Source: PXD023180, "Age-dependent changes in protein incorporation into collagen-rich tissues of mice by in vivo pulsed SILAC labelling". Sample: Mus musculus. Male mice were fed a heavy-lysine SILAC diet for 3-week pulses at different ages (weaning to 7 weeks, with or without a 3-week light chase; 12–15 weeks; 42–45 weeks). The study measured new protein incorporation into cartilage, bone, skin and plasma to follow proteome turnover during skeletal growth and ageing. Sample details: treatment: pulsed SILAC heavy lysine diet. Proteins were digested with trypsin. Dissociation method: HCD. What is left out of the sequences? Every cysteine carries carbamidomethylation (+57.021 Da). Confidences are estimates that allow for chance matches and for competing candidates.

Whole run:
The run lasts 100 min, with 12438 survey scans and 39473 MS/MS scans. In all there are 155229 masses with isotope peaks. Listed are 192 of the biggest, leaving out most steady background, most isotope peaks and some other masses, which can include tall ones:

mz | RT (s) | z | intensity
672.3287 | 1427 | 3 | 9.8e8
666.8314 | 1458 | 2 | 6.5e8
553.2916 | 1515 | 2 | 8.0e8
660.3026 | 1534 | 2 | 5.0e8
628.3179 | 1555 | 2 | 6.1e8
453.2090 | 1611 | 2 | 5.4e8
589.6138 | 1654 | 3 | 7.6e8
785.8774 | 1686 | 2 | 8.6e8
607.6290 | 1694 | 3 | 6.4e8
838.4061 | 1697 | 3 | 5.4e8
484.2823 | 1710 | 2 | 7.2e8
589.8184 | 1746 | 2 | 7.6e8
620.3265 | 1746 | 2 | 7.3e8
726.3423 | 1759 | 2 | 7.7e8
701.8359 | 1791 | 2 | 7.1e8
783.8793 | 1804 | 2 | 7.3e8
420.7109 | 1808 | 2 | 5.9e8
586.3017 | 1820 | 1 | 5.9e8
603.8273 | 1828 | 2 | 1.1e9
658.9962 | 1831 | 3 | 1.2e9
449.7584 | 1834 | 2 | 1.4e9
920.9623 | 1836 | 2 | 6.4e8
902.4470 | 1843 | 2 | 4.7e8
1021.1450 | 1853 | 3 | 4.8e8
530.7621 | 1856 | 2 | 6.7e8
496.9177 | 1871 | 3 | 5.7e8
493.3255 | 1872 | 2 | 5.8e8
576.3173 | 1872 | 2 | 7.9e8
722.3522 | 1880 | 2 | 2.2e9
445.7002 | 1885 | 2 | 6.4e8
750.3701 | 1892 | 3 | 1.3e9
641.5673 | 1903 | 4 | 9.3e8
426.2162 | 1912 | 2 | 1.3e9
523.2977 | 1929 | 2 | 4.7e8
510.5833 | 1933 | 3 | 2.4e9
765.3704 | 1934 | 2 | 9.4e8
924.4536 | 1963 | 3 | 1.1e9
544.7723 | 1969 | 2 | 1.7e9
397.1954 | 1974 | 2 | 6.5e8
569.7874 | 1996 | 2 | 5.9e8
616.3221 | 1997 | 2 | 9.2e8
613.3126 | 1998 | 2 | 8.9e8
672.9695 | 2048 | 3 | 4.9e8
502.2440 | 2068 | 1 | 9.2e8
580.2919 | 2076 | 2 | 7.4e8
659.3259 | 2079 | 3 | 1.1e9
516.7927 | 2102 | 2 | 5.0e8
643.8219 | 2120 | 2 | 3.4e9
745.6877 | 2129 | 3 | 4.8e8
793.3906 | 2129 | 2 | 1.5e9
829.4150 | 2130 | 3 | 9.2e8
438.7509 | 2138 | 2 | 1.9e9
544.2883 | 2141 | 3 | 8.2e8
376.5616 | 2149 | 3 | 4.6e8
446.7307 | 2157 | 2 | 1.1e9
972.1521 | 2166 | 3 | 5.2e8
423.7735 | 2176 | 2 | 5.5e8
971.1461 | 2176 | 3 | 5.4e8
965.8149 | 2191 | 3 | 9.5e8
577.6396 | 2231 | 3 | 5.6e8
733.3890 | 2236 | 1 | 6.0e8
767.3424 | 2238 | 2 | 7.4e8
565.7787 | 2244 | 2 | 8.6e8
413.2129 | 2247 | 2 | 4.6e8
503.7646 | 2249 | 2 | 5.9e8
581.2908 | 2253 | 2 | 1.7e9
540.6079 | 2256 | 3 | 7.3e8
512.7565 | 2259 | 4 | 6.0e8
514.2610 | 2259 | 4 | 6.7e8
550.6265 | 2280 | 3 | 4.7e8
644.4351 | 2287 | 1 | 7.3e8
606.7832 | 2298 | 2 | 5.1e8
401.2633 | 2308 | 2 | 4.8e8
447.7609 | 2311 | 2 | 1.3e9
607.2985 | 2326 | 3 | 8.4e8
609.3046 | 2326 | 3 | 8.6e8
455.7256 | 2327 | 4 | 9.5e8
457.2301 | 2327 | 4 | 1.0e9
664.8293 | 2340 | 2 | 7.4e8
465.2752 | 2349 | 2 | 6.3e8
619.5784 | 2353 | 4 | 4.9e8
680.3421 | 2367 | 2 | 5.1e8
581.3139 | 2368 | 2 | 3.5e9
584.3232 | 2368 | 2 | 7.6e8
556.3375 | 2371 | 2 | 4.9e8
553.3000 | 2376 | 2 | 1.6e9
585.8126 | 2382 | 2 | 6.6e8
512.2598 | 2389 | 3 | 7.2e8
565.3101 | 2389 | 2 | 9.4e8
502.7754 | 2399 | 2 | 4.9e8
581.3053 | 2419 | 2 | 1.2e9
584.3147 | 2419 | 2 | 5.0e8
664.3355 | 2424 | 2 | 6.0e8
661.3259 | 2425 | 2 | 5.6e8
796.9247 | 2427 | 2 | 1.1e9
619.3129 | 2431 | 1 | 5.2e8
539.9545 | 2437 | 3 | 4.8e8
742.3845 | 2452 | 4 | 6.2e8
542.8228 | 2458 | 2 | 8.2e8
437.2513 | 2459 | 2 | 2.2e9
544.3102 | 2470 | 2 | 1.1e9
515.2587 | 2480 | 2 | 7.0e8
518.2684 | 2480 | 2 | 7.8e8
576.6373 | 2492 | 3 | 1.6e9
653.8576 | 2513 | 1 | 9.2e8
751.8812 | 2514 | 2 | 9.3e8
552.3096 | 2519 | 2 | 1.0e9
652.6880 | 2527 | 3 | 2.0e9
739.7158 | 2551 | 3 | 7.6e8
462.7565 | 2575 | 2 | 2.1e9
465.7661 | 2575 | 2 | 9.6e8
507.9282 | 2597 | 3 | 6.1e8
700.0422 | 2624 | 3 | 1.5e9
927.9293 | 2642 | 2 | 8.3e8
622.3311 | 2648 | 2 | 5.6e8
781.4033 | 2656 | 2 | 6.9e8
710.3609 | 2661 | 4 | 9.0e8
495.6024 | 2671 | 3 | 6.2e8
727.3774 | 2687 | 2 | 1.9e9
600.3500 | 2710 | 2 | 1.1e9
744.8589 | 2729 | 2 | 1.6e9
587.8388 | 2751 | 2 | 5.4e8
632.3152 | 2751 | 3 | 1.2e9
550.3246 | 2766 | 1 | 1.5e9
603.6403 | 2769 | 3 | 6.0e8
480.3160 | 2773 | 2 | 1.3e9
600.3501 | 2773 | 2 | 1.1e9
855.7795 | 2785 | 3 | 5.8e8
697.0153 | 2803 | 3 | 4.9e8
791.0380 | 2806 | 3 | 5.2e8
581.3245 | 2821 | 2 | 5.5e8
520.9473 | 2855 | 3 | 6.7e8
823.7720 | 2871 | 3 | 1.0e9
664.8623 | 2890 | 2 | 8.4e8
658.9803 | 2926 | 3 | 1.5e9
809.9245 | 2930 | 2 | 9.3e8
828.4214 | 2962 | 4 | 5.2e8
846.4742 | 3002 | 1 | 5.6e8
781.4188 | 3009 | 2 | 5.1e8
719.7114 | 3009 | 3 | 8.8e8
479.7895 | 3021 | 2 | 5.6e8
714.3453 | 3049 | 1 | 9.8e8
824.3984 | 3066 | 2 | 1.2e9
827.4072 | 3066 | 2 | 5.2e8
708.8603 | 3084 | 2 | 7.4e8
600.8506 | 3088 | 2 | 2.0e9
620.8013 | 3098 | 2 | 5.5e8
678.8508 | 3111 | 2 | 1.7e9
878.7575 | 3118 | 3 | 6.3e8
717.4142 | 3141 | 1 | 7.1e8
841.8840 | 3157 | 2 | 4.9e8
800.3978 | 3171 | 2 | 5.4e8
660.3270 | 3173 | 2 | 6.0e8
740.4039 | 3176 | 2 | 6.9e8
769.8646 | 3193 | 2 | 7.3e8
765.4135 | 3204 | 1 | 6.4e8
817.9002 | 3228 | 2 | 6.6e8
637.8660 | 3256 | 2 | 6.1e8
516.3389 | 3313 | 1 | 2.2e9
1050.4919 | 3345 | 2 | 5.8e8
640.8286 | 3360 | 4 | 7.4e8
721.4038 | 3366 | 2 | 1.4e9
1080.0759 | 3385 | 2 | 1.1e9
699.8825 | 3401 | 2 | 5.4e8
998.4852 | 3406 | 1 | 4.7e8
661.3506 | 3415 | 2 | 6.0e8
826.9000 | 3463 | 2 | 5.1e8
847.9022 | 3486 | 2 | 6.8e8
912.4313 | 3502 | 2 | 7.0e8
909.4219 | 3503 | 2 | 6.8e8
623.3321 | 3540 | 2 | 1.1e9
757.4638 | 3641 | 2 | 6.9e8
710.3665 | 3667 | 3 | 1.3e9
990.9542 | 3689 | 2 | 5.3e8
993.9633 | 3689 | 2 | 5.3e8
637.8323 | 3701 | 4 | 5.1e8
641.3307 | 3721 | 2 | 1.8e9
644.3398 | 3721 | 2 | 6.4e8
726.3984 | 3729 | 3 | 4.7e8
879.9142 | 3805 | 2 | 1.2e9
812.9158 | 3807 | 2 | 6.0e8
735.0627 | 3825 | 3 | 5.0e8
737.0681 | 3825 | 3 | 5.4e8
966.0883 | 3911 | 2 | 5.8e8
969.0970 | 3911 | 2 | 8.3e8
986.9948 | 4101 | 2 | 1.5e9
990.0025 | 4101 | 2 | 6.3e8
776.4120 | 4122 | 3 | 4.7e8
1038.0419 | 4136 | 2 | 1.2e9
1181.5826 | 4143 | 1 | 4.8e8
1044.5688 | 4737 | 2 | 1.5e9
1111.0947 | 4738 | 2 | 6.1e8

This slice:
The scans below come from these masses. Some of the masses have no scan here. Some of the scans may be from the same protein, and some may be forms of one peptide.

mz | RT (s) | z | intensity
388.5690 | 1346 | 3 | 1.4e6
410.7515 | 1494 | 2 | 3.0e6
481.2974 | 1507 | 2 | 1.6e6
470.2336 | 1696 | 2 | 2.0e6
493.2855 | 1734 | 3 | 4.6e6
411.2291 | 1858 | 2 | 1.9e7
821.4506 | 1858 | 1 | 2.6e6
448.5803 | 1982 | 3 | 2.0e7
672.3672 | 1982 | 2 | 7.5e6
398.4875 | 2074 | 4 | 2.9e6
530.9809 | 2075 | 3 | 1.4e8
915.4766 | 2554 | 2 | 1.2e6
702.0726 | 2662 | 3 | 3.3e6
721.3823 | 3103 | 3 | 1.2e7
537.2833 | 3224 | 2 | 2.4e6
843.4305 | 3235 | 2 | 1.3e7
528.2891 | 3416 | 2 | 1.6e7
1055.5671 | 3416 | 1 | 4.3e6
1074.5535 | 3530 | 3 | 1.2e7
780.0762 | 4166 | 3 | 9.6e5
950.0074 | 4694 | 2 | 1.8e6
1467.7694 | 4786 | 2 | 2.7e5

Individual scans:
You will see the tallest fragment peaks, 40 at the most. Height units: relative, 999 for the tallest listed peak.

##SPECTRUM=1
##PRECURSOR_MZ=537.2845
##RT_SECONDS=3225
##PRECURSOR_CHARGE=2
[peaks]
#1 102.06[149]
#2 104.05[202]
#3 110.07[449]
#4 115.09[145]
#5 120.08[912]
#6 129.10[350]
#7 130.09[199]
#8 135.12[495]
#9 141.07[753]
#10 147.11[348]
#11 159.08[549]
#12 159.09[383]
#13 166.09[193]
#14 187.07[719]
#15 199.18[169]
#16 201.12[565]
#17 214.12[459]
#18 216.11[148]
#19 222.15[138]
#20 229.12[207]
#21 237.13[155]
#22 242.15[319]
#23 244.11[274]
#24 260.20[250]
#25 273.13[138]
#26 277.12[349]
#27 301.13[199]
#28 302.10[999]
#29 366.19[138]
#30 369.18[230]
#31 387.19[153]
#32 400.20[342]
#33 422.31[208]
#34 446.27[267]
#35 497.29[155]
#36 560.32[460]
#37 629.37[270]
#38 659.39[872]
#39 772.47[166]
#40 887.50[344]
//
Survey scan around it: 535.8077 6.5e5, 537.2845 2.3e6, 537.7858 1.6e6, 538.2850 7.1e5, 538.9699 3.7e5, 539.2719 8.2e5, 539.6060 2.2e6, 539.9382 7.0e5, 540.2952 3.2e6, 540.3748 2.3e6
Marked peaks: 302.10: b3; 659.39: y5; 187.07: b2; 201.12: internal DI-CO; 159.08: a2; 560.32: y4; 214.12: internal VN; 159.09: imm(W); 129.10: y1-H2O; 147.11: y1; 887.50: y7; 400.20: internal VNW; 446.27: y3; 260.20: y2; 229.12: internal DI; 301.13: internal NW; 130.09: y1-NH3; 772.47: y6; 273.13: internal NW-CO
Suggested sequence: ADDIVNWLK, 99%
Protein: Protein disulfide-isomerase (P4hb, P09103)

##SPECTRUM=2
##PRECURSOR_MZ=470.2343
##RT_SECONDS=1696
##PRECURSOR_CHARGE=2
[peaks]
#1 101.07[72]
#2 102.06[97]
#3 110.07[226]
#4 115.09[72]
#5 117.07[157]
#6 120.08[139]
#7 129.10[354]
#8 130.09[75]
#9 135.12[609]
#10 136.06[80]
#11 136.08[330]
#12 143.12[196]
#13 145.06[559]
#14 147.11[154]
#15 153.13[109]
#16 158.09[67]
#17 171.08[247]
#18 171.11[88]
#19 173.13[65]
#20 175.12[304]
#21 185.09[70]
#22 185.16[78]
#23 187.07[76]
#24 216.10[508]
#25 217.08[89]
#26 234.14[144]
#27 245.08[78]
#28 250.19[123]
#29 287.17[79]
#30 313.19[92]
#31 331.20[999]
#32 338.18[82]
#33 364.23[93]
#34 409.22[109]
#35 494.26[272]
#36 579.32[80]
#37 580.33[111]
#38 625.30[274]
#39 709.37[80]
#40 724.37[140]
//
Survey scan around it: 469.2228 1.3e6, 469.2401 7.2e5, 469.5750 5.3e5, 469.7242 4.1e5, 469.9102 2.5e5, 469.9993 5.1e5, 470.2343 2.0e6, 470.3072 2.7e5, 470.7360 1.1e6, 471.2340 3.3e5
Marked peaks: 331.20: y3; 145.06: b2; 216.10: b3; 129.10: y1-H2O; 136.08: imm(Y); 625.30: y5; 494.26: y4; 143.12: internal AV-CO; 117.07: a2; 147.11: y1; 234.14: y2; 724.37: y6; 313.19: y3-H2O; 171.11: internal AV; 130.09: y1-NH3; 185.09: internal PS
Suggested sequence: SGAVMYPSK, 99%
Protein: NADH dehydrogenase [ubiquinone] iron-sulfur protein 2, mitochondrial (Ndufs2, Q91WD5)

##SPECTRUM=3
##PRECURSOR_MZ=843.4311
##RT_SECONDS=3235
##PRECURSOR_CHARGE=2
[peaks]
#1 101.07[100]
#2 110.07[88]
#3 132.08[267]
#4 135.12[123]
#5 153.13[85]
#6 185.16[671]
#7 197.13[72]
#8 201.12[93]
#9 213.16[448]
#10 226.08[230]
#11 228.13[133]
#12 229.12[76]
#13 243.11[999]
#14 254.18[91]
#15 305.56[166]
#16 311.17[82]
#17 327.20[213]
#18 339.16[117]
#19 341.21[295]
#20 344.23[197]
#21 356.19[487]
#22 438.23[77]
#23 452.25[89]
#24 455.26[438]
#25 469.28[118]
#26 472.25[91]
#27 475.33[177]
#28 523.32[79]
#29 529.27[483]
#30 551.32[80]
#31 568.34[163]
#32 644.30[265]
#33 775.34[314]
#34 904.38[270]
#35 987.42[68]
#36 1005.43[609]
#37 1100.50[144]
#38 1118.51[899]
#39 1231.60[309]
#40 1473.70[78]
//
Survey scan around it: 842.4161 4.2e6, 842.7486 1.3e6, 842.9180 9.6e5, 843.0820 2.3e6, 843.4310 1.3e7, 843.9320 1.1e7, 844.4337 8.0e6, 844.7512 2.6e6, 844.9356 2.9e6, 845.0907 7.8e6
Marked peaks: 243.11: internal NQ; 1118.51: y10; 185.16: a2; 1005.43: y9; 356.19: internal INQ; 529.27: y5; 213.16: b2; 455.26: b4; 775.34: y7; 1231.60: y11; 341.21: y3; 904.38: y8; 644.30: y6; 327.20: b3; 568.34: b5; 1100.50: y10-H2O; 228.13: internal IN; 135.12: y1-H2O; 469.28: internal INQI; 101.07: imm(Q); 254.18: y2; 472.25: y4; 153.13: y1; 551.32: b5-NH3; 1473.70: y13; 438.23: b4-NH3; 987.42: y9-H2O
Suggested sequence: VINQILTEMDGMSTK(+6.02), 99%
Protein: Transitional endoplasmic reticulum ATPase (Vcp, Q01853)

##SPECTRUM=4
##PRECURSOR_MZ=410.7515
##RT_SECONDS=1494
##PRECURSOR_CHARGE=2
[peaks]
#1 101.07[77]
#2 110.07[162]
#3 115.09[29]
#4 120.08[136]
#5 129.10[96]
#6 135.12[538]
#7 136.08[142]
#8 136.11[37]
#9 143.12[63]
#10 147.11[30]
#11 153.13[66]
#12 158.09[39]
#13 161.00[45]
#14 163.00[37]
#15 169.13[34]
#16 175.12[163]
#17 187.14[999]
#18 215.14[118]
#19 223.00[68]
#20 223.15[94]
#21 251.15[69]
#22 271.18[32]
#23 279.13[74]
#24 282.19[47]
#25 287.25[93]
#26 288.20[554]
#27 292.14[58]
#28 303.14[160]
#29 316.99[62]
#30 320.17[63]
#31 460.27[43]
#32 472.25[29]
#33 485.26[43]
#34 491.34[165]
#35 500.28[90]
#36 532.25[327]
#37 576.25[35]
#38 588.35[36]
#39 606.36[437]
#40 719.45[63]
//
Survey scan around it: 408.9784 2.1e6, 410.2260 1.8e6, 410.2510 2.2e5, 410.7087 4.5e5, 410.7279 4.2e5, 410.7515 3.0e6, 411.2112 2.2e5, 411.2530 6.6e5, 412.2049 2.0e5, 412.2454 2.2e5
Marked peaks: 187.14: a2; 135.12: y1-H2O; 606.36: y5; 491.34: y4; 120.08: imm(F); 215.14: b2; 287.25: y2; 153.13: y1; 719.45: y6; 136.11: y1-NH3; 588.35: y5-H2O
Suggested sequence: TLDGFK(+6.02)K(+6.02), 99%
Protein: Protein disulfide-isomerase (P4hb, P09103)

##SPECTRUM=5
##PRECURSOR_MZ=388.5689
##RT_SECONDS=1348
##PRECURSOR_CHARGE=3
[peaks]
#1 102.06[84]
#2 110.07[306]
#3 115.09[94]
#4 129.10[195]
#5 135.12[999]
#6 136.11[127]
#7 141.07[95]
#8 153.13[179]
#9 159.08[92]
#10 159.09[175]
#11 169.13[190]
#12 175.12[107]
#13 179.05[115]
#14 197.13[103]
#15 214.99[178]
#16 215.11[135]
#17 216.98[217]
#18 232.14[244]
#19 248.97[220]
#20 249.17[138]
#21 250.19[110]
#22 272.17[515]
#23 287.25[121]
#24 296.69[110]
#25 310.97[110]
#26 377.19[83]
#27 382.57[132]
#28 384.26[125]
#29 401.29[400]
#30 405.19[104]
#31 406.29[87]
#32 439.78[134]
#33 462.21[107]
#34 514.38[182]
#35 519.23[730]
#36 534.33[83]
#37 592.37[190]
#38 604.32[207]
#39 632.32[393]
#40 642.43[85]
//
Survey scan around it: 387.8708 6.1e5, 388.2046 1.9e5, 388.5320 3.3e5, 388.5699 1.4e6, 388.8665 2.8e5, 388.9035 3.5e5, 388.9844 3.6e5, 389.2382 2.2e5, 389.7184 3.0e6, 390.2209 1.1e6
Marked peaks: 135.12: y1-H2O; 519.23: b6-H2O; 401.29: y3; 632.32: b7-H2O; 110.07: imm(H); 514.38: y4; 153.13: y1; 249.17: internal NK(+6.02); 439.78: y8++; 382.57: p-H2O+++; 136.11: y1-NH3; 384.26: y3-NH3; 287.25: y2; 462.21: b5-H2O; 405.19: b4-H2O; 159.08: a2; 102.06: a1
Suggested sequence: EGVHGGLINK(+6.02)K(+6.02), 99%
Protein: Profilin-1 (Pfn1, P62962)

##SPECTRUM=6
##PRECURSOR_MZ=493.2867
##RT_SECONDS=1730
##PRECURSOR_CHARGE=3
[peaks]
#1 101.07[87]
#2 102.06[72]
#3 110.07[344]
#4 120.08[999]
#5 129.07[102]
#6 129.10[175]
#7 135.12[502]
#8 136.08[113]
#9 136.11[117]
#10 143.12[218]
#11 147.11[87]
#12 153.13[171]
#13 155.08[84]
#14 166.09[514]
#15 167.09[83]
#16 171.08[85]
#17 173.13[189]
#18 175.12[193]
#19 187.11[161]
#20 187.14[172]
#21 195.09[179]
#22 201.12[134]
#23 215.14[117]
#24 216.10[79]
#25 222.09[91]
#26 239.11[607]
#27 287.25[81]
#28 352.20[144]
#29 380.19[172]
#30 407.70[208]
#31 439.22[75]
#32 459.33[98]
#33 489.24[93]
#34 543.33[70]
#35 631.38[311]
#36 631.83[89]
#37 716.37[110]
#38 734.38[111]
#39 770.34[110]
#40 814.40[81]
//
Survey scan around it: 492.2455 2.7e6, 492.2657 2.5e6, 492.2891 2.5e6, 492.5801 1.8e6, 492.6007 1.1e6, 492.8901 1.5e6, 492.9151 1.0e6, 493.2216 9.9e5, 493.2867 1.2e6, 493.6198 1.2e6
Marked peaks: 135.12: y1-H2O; 110.07: imm(H); 631.38: y6; 380.19: b3; 153.13: y1; 352.20: a3; 136.11: y1-NH3; 215.14: a2; 734.38: b7; 716.37: b7-H2O; 459.33: y4; 287.25: y2; 102.06: imm(E)
Suggested sequence: IEHPGLSIGDTAK(+6.02)K(+6.02), 90%
Protein: High mobility group protein B2 (Hmgb2, P30681)

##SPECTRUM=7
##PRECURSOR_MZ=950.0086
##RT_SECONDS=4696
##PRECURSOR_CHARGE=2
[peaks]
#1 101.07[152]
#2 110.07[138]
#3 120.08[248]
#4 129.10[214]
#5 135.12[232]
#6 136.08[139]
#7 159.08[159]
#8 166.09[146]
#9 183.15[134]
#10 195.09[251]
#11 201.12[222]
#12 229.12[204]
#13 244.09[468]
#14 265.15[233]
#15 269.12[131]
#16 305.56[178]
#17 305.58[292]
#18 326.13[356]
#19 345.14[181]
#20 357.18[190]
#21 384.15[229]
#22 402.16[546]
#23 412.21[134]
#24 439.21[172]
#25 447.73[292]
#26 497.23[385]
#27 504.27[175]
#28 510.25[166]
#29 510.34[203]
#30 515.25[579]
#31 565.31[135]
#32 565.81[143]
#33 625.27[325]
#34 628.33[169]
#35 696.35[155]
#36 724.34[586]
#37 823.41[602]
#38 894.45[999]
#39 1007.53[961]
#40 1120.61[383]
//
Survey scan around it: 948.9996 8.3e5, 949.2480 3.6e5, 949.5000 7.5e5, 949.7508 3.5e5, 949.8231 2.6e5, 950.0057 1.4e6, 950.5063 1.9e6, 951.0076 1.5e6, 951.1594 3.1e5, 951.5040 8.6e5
Marked peaks: 894.45: b9; 1007.53: b10; 823.41: b8; 724.34: b7; 402.16: internal GTQD; 244.09: internal QD; 1120.61: b11; 326.13: b3; 625.27: b6; 447.73: b9++; 195.09: b2; 120.08: imm(F); 265.15: y2; 201.12: internal DI-CO; 229.12: internal DI; 357.18: internal QDI; 345.14: internal TQD; 504.27: b10++; 439.21: b4; 510.25: b5; 159.08: internal GT; 696.35: a7; 101.07: imm(Q); 166.09: y1; 110.07: imm(H)
Suggested sequence: GHMLADVVAIIGTQDIVF, 99%
Protein: NADH dehydrogenase [ubiquinone] iron-sulfur protein 2, mitochondrial (Ndufs2, Q91WD5)

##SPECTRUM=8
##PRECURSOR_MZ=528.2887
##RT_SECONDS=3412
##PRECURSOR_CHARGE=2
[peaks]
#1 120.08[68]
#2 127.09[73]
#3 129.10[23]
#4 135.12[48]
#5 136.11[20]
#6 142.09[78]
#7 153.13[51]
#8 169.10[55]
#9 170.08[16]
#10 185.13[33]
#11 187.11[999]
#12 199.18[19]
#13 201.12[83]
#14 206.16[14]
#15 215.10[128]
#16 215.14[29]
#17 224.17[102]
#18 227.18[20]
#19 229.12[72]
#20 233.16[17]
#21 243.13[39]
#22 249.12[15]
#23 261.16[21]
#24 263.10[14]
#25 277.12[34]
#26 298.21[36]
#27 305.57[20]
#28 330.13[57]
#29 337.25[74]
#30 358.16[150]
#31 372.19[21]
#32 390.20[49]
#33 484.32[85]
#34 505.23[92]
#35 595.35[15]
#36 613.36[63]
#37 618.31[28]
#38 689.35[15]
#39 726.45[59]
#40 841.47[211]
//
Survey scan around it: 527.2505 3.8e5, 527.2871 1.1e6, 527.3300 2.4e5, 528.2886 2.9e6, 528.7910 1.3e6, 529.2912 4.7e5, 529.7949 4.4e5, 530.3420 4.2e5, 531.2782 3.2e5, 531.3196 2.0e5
Marked peaks: 187.11: a2; 841.47: y7; 358.16: internal DLE; 215.10: b2; 224.17: y2; 505.23: internal DLEF; 484.32: y4; 201.12: internal DL-CO; 337.25: y3; 229.12: internal DL; 120.08: imm(F); 613.36: y5; 726.45: y6; 330.13: b3; 153.13: y1; 390.20: internal LEF; 135.12: y1-H2O; 243.13: internal LE; 277.12: internal EF; 185.13: internal LA; 215.14: internal LE-CO; 261.16: internal FL; 372.19: internal LEF-H2O; 136.11: y1-NH3; 233.16: internal FL-CO; 249.12: internal EF-CO; 595.35: y5-H2O; 206.16: y2-H2O
Suggested sequence: DVDLEFLAK(+6.02), 99%
Protein: Transitional endoplasmic reticulum ATPase (Vcp, Q01853)

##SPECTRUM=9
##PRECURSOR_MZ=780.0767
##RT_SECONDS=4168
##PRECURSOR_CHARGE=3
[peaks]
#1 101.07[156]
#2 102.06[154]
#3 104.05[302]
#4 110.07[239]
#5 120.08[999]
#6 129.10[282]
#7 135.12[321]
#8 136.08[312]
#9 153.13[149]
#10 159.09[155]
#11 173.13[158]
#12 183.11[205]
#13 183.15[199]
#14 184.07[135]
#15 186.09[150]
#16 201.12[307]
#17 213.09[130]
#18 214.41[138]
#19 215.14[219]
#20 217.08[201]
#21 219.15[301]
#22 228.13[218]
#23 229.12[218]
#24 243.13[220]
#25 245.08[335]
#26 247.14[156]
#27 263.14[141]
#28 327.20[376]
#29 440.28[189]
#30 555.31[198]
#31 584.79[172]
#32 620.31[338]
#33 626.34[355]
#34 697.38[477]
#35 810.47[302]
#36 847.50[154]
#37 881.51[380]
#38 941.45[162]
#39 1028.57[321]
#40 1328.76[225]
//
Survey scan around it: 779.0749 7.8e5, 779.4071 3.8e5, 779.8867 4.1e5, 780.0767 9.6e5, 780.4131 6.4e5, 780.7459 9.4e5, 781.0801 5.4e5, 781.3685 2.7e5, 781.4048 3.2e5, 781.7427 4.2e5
Marked peaks: 120.08: imm(F); 697.38: y7; 881.51: y9; 327.20: y3; 626.34: y6; 620.31: b11++; 1028.57: y10; 135.12: y1-H2O; 201.12: internal IS; 104.05: imm(M); 810.47: y8; 219.15: a2; 228.13: internal LN; 229.12: internal DI; 183.11: internal IS-H2O; 555.31: y5; 440.28: y4; 584.79: b10++; 941.45: b8; 173.13: internal IS-CO; 247.14: b2; 101.07: imm(Q); 186.09: internal NA; 153.13: y1
Suggested sequence: VFQDK(+6.02)DAMLNAAFALAADISSK(+6.02), 99%
Protein: Delta(3,5)-Delta(2,4)-dienoyl-CoA isomerase, mitochondrial (Ech1, O35459)

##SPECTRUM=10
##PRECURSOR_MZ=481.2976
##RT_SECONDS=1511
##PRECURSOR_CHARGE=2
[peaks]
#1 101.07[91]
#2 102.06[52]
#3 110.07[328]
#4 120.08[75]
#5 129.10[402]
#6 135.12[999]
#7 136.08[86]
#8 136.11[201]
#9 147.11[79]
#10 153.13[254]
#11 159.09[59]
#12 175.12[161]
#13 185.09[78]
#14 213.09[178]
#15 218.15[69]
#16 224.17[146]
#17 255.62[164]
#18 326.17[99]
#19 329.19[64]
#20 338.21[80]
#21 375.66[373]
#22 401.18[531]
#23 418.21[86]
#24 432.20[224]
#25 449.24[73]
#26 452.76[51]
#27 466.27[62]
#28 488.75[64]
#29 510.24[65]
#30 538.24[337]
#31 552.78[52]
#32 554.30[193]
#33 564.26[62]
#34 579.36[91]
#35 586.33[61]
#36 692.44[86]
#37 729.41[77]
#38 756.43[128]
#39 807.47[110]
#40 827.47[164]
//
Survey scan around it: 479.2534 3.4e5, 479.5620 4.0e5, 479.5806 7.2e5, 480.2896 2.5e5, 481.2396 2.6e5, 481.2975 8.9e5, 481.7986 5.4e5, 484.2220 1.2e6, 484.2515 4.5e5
Marked peaks: 135.12: y1-H2O; 153.13: y1; 136.11: y1-NH3; 827.47: y8; 224.17: y2; 756.43: y7; 101.07: imm(Q); 120.08: imm(F); 586.33: y5
Suggested sequence: K(+6.02)AGIFQSAK(+6.02), 99%
Protein: Cytochrome c oxidase subunit 6C (Cox6c, Q9CPQ1)

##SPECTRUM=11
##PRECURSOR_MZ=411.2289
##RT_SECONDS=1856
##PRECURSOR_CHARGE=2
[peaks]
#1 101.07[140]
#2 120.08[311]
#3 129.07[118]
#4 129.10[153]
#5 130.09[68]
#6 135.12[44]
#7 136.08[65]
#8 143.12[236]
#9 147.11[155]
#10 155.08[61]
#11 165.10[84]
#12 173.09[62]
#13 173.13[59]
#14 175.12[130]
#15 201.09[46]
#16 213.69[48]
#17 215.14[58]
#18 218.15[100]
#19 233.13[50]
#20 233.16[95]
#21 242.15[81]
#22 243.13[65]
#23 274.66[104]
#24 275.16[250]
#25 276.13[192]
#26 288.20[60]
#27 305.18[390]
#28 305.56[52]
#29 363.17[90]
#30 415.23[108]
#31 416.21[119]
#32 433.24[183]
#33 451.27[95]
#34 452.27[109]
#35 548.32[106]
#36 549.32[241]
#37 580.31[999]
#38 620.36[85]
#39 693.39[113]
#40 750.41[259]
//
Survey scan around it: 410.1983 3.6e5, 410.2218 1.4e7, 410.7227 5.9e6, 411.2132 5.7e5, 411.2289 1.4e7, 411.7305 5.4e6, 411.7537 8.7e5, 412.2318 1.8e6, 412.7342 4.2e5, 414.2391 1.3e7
Marked peaks: 580.31: y5; 305.18: y3; 120.08: imm(F); 750.41: y7; 276.13: internal FQ; 433.24: y4; 147.11: y1; 129.10: y1-H2O; 101.07: a2; 416.21: y4-NH3; 129.07: b2; 693.39: y6; 415.23: y4-H2O; 218.15: y2; 363.17: internal FQS; 242.15: b3; 130.09: y1-NH3
Suggested sequence: AGIFQSAK, 99%
Protein: Cytochrome c oxidase subunit 6C (Cox6c, Q9CPQ1)

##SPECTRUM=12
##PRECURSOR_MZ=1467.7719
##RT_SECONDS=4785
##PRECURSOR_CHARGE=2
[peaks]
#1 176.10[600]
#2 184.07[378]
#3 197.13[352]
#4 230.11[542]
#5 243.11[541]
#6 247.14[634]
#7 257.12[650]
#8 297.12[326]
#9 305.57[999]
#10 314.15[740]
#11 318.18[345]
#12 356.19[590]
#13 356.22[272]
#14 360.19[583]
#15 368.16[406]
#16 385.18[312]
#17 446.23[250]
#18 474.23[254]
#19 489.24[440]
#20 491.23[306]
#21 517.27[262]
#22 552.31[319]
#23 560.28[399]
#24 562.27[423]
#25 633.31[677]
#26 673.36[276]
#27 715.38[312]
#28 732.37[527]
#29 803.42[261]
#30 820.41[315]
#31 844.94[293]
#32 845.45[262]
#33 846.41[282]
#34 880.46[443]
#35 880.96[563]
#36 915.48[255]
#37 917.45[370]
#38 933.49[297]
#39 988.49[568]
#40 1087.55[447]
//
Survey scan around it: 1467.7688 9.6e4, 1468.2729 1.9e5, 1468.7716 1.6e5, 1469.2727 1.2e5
Marked peaks: 314.15: internal AGNA; 633.31: internal PVYMAA; 257.12: internal NAA; 247.14: y2; 176.10: y1; 356.19: b5; 360.19: internal PVY; 988.49: b11; 230.11: y2-NH3; 243.11: internal AGN; 1087.55: b12; 489.24: y5; 562.27: internal PVYMA; 560.28: y6; 917.45: b10; 318.18: y3; 552.31: b7; 715.38: b8; 491.23: internal PVYM; 846.41: b9; 673.36: y7; 356.22: internal EIL; 915.48: y9
Suggested sequence: VGAGAPVYMAAVLEYLTAEILELAGNAAR(+0.98), 90%
Protein: Histone H2A type 2-A (Hist2h2aa1, Q6GSS7) (or a close relative)

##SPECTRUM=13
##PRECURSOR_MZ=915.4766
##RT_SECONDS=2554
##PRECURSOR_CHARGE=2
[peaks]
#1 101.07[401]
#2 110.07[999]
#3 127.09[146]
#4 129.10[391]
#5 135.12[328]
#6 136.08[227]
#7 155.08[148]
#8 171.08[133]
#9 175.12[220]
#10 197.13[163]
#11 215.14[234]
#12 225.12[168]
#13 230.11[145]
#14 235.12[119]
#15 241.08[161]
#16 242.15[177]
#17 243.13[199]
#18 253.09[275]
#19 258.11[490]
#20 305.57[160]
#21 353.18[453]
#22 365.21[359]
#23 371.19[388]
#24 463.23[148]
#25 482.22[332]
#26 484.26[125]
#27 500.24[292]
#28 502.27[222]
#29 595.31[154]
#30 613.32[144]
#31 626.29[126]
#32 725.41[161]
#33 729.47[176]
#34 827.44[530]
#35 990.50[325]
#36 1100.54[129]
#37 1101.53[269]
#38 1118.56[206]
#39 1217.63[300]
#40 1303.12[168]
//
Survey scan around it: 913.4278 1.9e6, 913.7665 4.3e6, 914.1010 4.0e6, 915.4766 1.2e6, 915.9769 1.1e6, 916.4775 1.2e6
Marked peaks: 110.07: imm(H); 827.44: y7; 258.11: internal QE; 353.18: b3-H2O; 101.07: imm(Q); 371.19: b3; 365.21: y3; 482.22: b4-H2O; 135.12: y1-H2O; 990.50: y8; 1217.63: y10; 500.24: b4; 1101.53: y9-NH3; 215.14: a2; 136.08: imm(Y); 502.27: y4; 1118.56: y9; 243.13: b2; 242.15: internal LQ; 225.12: b2-H2O; 197.13: internal PV; 595.31: b5-H2O; 463.23: internal PVEH; 230.11: internal QE-CO; 613.32: b5; 484.26: y4-H2O; 235.12: internal HP
Suggested sequence: ELQELVQYPVEHPDK(+6.02), 99%
Protein: Transitional endoplasmic reticulum ATPase (Vcp, Q01853)

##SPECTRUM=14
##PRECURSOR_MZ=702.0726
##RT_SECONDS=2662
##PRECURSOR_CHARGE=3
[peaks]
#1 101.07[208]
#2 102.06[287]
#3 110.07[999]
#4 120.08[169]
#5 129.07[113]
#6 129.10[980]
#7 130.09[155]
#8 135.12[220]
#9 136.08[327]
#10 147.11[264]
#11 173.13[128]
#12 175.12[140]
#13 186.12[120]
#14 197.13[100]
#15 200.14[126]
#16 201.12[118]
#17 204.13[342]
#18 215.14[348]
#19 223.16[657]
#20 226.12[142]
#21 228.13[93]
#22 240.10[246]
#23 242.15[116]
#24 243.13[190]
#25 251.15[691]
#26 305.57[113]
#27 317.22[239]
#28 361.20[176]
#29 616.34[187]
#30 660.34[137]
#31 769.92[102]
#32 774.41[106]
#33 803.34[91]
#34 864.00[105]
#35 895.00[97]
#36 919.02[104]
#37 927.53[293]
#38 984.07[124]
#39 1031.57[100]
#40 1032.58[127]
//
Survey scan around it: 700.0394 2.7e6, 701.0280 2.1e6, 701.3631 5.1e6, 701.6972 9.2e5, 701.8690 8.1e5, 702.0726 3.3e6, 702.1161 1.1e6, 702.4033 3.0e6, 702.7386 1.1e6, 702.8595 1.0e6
Marked peaks: 110.07: imm(H); 129.10: y1-H2O; 251.15: b2; 223.16: a2; 215.14: internal EL-CO; 204.13: y2; 927.53: y16++; 102.06: imm(E); 147.11: y1; 317.22: y3; 101.07: imm(Q); 243.13: internal EL; 361.20: b3-H2O; 130.09: y1-NH3; 660.34: b11++; 200.14: internal LN-CO; 984.07: y17++; 186.12: y2-H2O; 242.15: internal LQ; 919.02: y16-NH3++; 228.13: internal LN
Suggested sequence: HLQLAIRNDEELNKLLGK, 90%
Protein: Histone H2A type 2-A (Hist2h2aa1, Q6GSS7) (or a close relative)

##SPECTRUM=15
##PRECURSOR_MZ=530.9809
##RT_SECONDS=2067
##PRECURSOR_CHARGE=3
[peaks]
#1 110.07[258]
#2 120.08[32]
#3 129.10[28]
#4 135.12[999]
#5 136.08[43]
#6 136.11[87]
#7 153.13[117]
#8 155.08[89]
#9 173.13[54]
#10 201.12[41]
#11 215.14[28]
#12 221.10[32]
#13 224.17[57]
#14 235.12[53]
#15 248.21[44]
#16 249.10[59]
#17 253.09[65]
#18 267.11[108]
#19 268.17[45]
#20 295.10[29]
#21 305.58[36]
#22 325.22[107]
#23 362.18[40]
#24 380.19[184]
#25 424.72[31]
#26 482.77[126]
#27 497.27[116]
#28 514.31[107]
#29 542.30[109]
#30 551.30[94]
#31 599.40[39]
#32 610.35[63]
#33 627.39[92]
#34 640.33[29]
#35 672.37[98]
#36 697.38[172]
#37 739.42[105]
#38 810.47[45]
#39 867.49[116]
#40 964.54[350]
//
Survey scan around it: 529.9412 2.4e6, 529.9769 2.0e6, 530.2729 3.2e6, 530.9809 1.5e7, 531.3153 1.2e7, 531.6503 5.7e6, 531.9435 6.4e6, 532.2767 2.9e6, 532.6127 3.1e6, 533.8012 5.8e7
Marked peaks: 135.12: y1-H2O; 964.54: y10; 110.07: imm(H); 380.19: internal IEH; 697.38: y7; 482.77: y10++; 153.13: y1; 497.27: y5; 867.49: y9; 542.30: y11-H2O++; 267.11: internal EH; 514.31: internal K(+6.02)IEH; 325.22: y3; 739.42: y14++; 672.37: y13++; 551.30: y11++; 627.39: b5; 155.08: internal PG; 136.11: y1-NH3; 610.35: y6; 249.10: internal EH-H2O; 224.17: y2; 173.13: internal LS-CO; 235.12: internal HP; 810.47: y8; 268.17: internal PGL; 248.21: b2; 201.12: internal LS; 362.18: internal IEH-H2O; 599.40: a5
Suggested sequence: IK(+6.02)IEHPGLSIGDTAK(+6.02), 99%
Protein: High mobility group protein B2 (Hmgb2, P30681)

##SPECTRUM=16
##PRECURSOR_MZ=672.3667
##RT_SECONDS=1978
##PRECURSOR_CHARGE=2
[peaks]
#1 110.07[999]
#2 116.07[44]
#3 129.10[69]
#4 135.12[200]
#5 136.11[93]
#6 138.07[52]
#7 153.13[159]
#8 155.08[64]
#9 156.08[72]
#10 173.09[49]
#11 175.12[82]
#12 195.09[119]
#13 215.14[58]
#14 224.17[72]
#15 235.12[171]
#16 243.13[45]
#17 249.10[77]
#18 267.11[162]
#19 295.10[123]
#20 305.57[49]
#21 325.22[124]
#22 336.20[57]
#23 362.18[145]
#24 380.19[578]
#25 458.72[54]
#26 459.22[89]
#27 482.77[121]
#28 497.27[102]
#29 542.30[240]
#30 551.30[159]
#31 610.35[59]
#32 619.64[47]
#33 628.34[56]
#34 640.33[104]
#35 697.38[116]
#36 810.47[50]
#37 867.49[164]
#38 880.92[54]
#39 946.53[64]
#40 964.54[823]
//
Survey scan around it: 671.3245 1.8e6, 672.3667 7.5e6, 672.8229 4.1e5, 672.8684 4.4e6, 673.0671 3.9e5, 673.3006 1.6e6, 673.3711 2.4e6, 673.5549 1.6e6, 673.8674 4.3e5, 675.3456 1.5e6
Compared with scan 6, this peptide measures about 134.12 Da lighter. Shared peaks include scan 6's b3 and y1. Moved by the same mass: that scan's y4 to 325.22 (y3 here), y6 to 497.27 (y5 here).
Marked peaks: 110.07: imm(H); 964.54: y10; 380.19: b3; 542.30: y11-H2O++; 135.12: y1-H2O; 235.12: internal HP; 867.49: y9; 267.11: internal EH; 551.30: y11++; 153.13: y1; 362.18: b3-H2O; 325.22: y3; 482.77: y10++; 697.38: y7; 497.27: y5; 136.11: y1-NH3; 249.10: internal EH-H2O; 224.17: y2; 946.53: y10-H2O; 155.08: internal PG; 610.35: y6; 215.14: a2; 810.47: y8; 173.09: internal TA; 243.13: b2
Suggested sequence: IEHPGLSIGDTAK(+6.02), 99%
Protein: High mobility group protein B2 (Hmgb2, P30681)

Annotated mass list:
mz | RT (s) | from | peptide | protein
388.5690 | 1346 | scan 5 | EGVHGGLINK(+6.02)K(+6.02) | Pfn1
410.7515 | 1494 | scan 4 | TLDGFK(+6.02)K(+6.02) | P4hb
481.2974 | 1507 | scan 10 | K(+6.02)AGIFQSAK(+6.02) | Cox6c
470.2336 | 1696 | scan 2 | SGAVMYPSK | Ndufs2
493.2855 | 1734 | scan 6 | IEHPGLSIGDTAK(+6.02)K(+6.02) | Hmgb2
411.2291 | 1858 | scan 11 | AGIFQSAK | Cox6c
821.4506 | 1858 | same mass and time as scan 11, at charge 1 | AGIFQSAK | Cox6c
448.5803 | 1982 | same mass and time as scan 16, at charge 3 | IEHPGLSIGDTAK(+6.02) | Hmgb2
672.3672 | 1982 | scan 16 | IEHPGLSIGDTAK(+6.02) | Hmgb2
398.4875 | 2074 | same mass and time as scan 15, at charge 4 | IK(+6.02)IEHPGLSIGDTAK(+6.02) | Hmgb2
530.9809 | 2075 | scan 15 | IK(+6.02)IEHPGLSIGDTAK(+6.02) | Hmgb2
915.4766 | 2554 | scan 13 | ELQELVQYPVEHPDK(+6.02) | Vcp
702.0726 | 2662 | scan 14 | HLQLAIRNDEELNKLLGK | Hist2h2aa1 (or a close relative)
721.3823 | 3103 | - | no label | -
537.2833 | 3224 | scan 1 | ADDIVNWLK | P4hb
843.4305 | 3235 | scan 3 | VINQILTEMDGMSTK(+6.02) | Vcp
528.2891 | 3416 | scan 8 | DVDLEFLAK(+6.02) | Vcp
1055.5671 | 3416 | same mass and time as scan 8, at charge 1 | DVDLEFLAK(+6.02) | Vcp
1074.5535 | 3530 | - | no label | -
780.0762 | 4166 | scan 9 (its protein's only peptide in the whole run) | VFQDK(+6.02)DAMLNAAFALAADISSK(+6.02) | Ech1 (rests on one peptide)
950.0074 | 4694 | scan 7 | GHMLADVVAIIGTQDIVF | Ndufs2
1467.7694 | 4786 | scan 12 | VGAGAPVYMAAVLEYLTAEILELAGNAAR(+0.98) | Hist2h2aa1 (or a close relative)

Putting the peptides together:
- Scans 1 and 4: 2 peptides of Protein disulfide-isomerase (P4hb, P09103). These scans cover residues 124-132 and 464-470 of its 509 residues.
- Scans 2 and 7: 2 peptides of NADH dehydrogenase [ubiquinone] iron-sulfur protein 2, mitochondrial (Ndufs2, Q91WD5). These scans cover residues 48-56 and 441-458 of its 463 residues.
- Scans 3, 8 and 13: 3 peptides of Transitional endoplasmic reticulum ATPase (Vcp, Q01853). These scans cover residues 488-502, 600-614 and 669-677 of its 806 residues.
- Scans 6, 15 and 16: 3 peptides of High mobility group protein B2 (Hmgb2, P30681). These scans cover residues 113-128 of its 210 residues.
- Scans 10 and 11: 2 peptides of Cytochrome c oxidase subunit 6C (Cox6c, Q9CPQ1). These scans cover residues 68-76 of its 76 residues.
- Scans 12 and 14: 2 peptides of Histone H2A type 2-A (Hist2h2aa1, Q6GSS7). These scans cover residues 44-72 and 83-100 of its 130 residues. Each could also come from a close relative.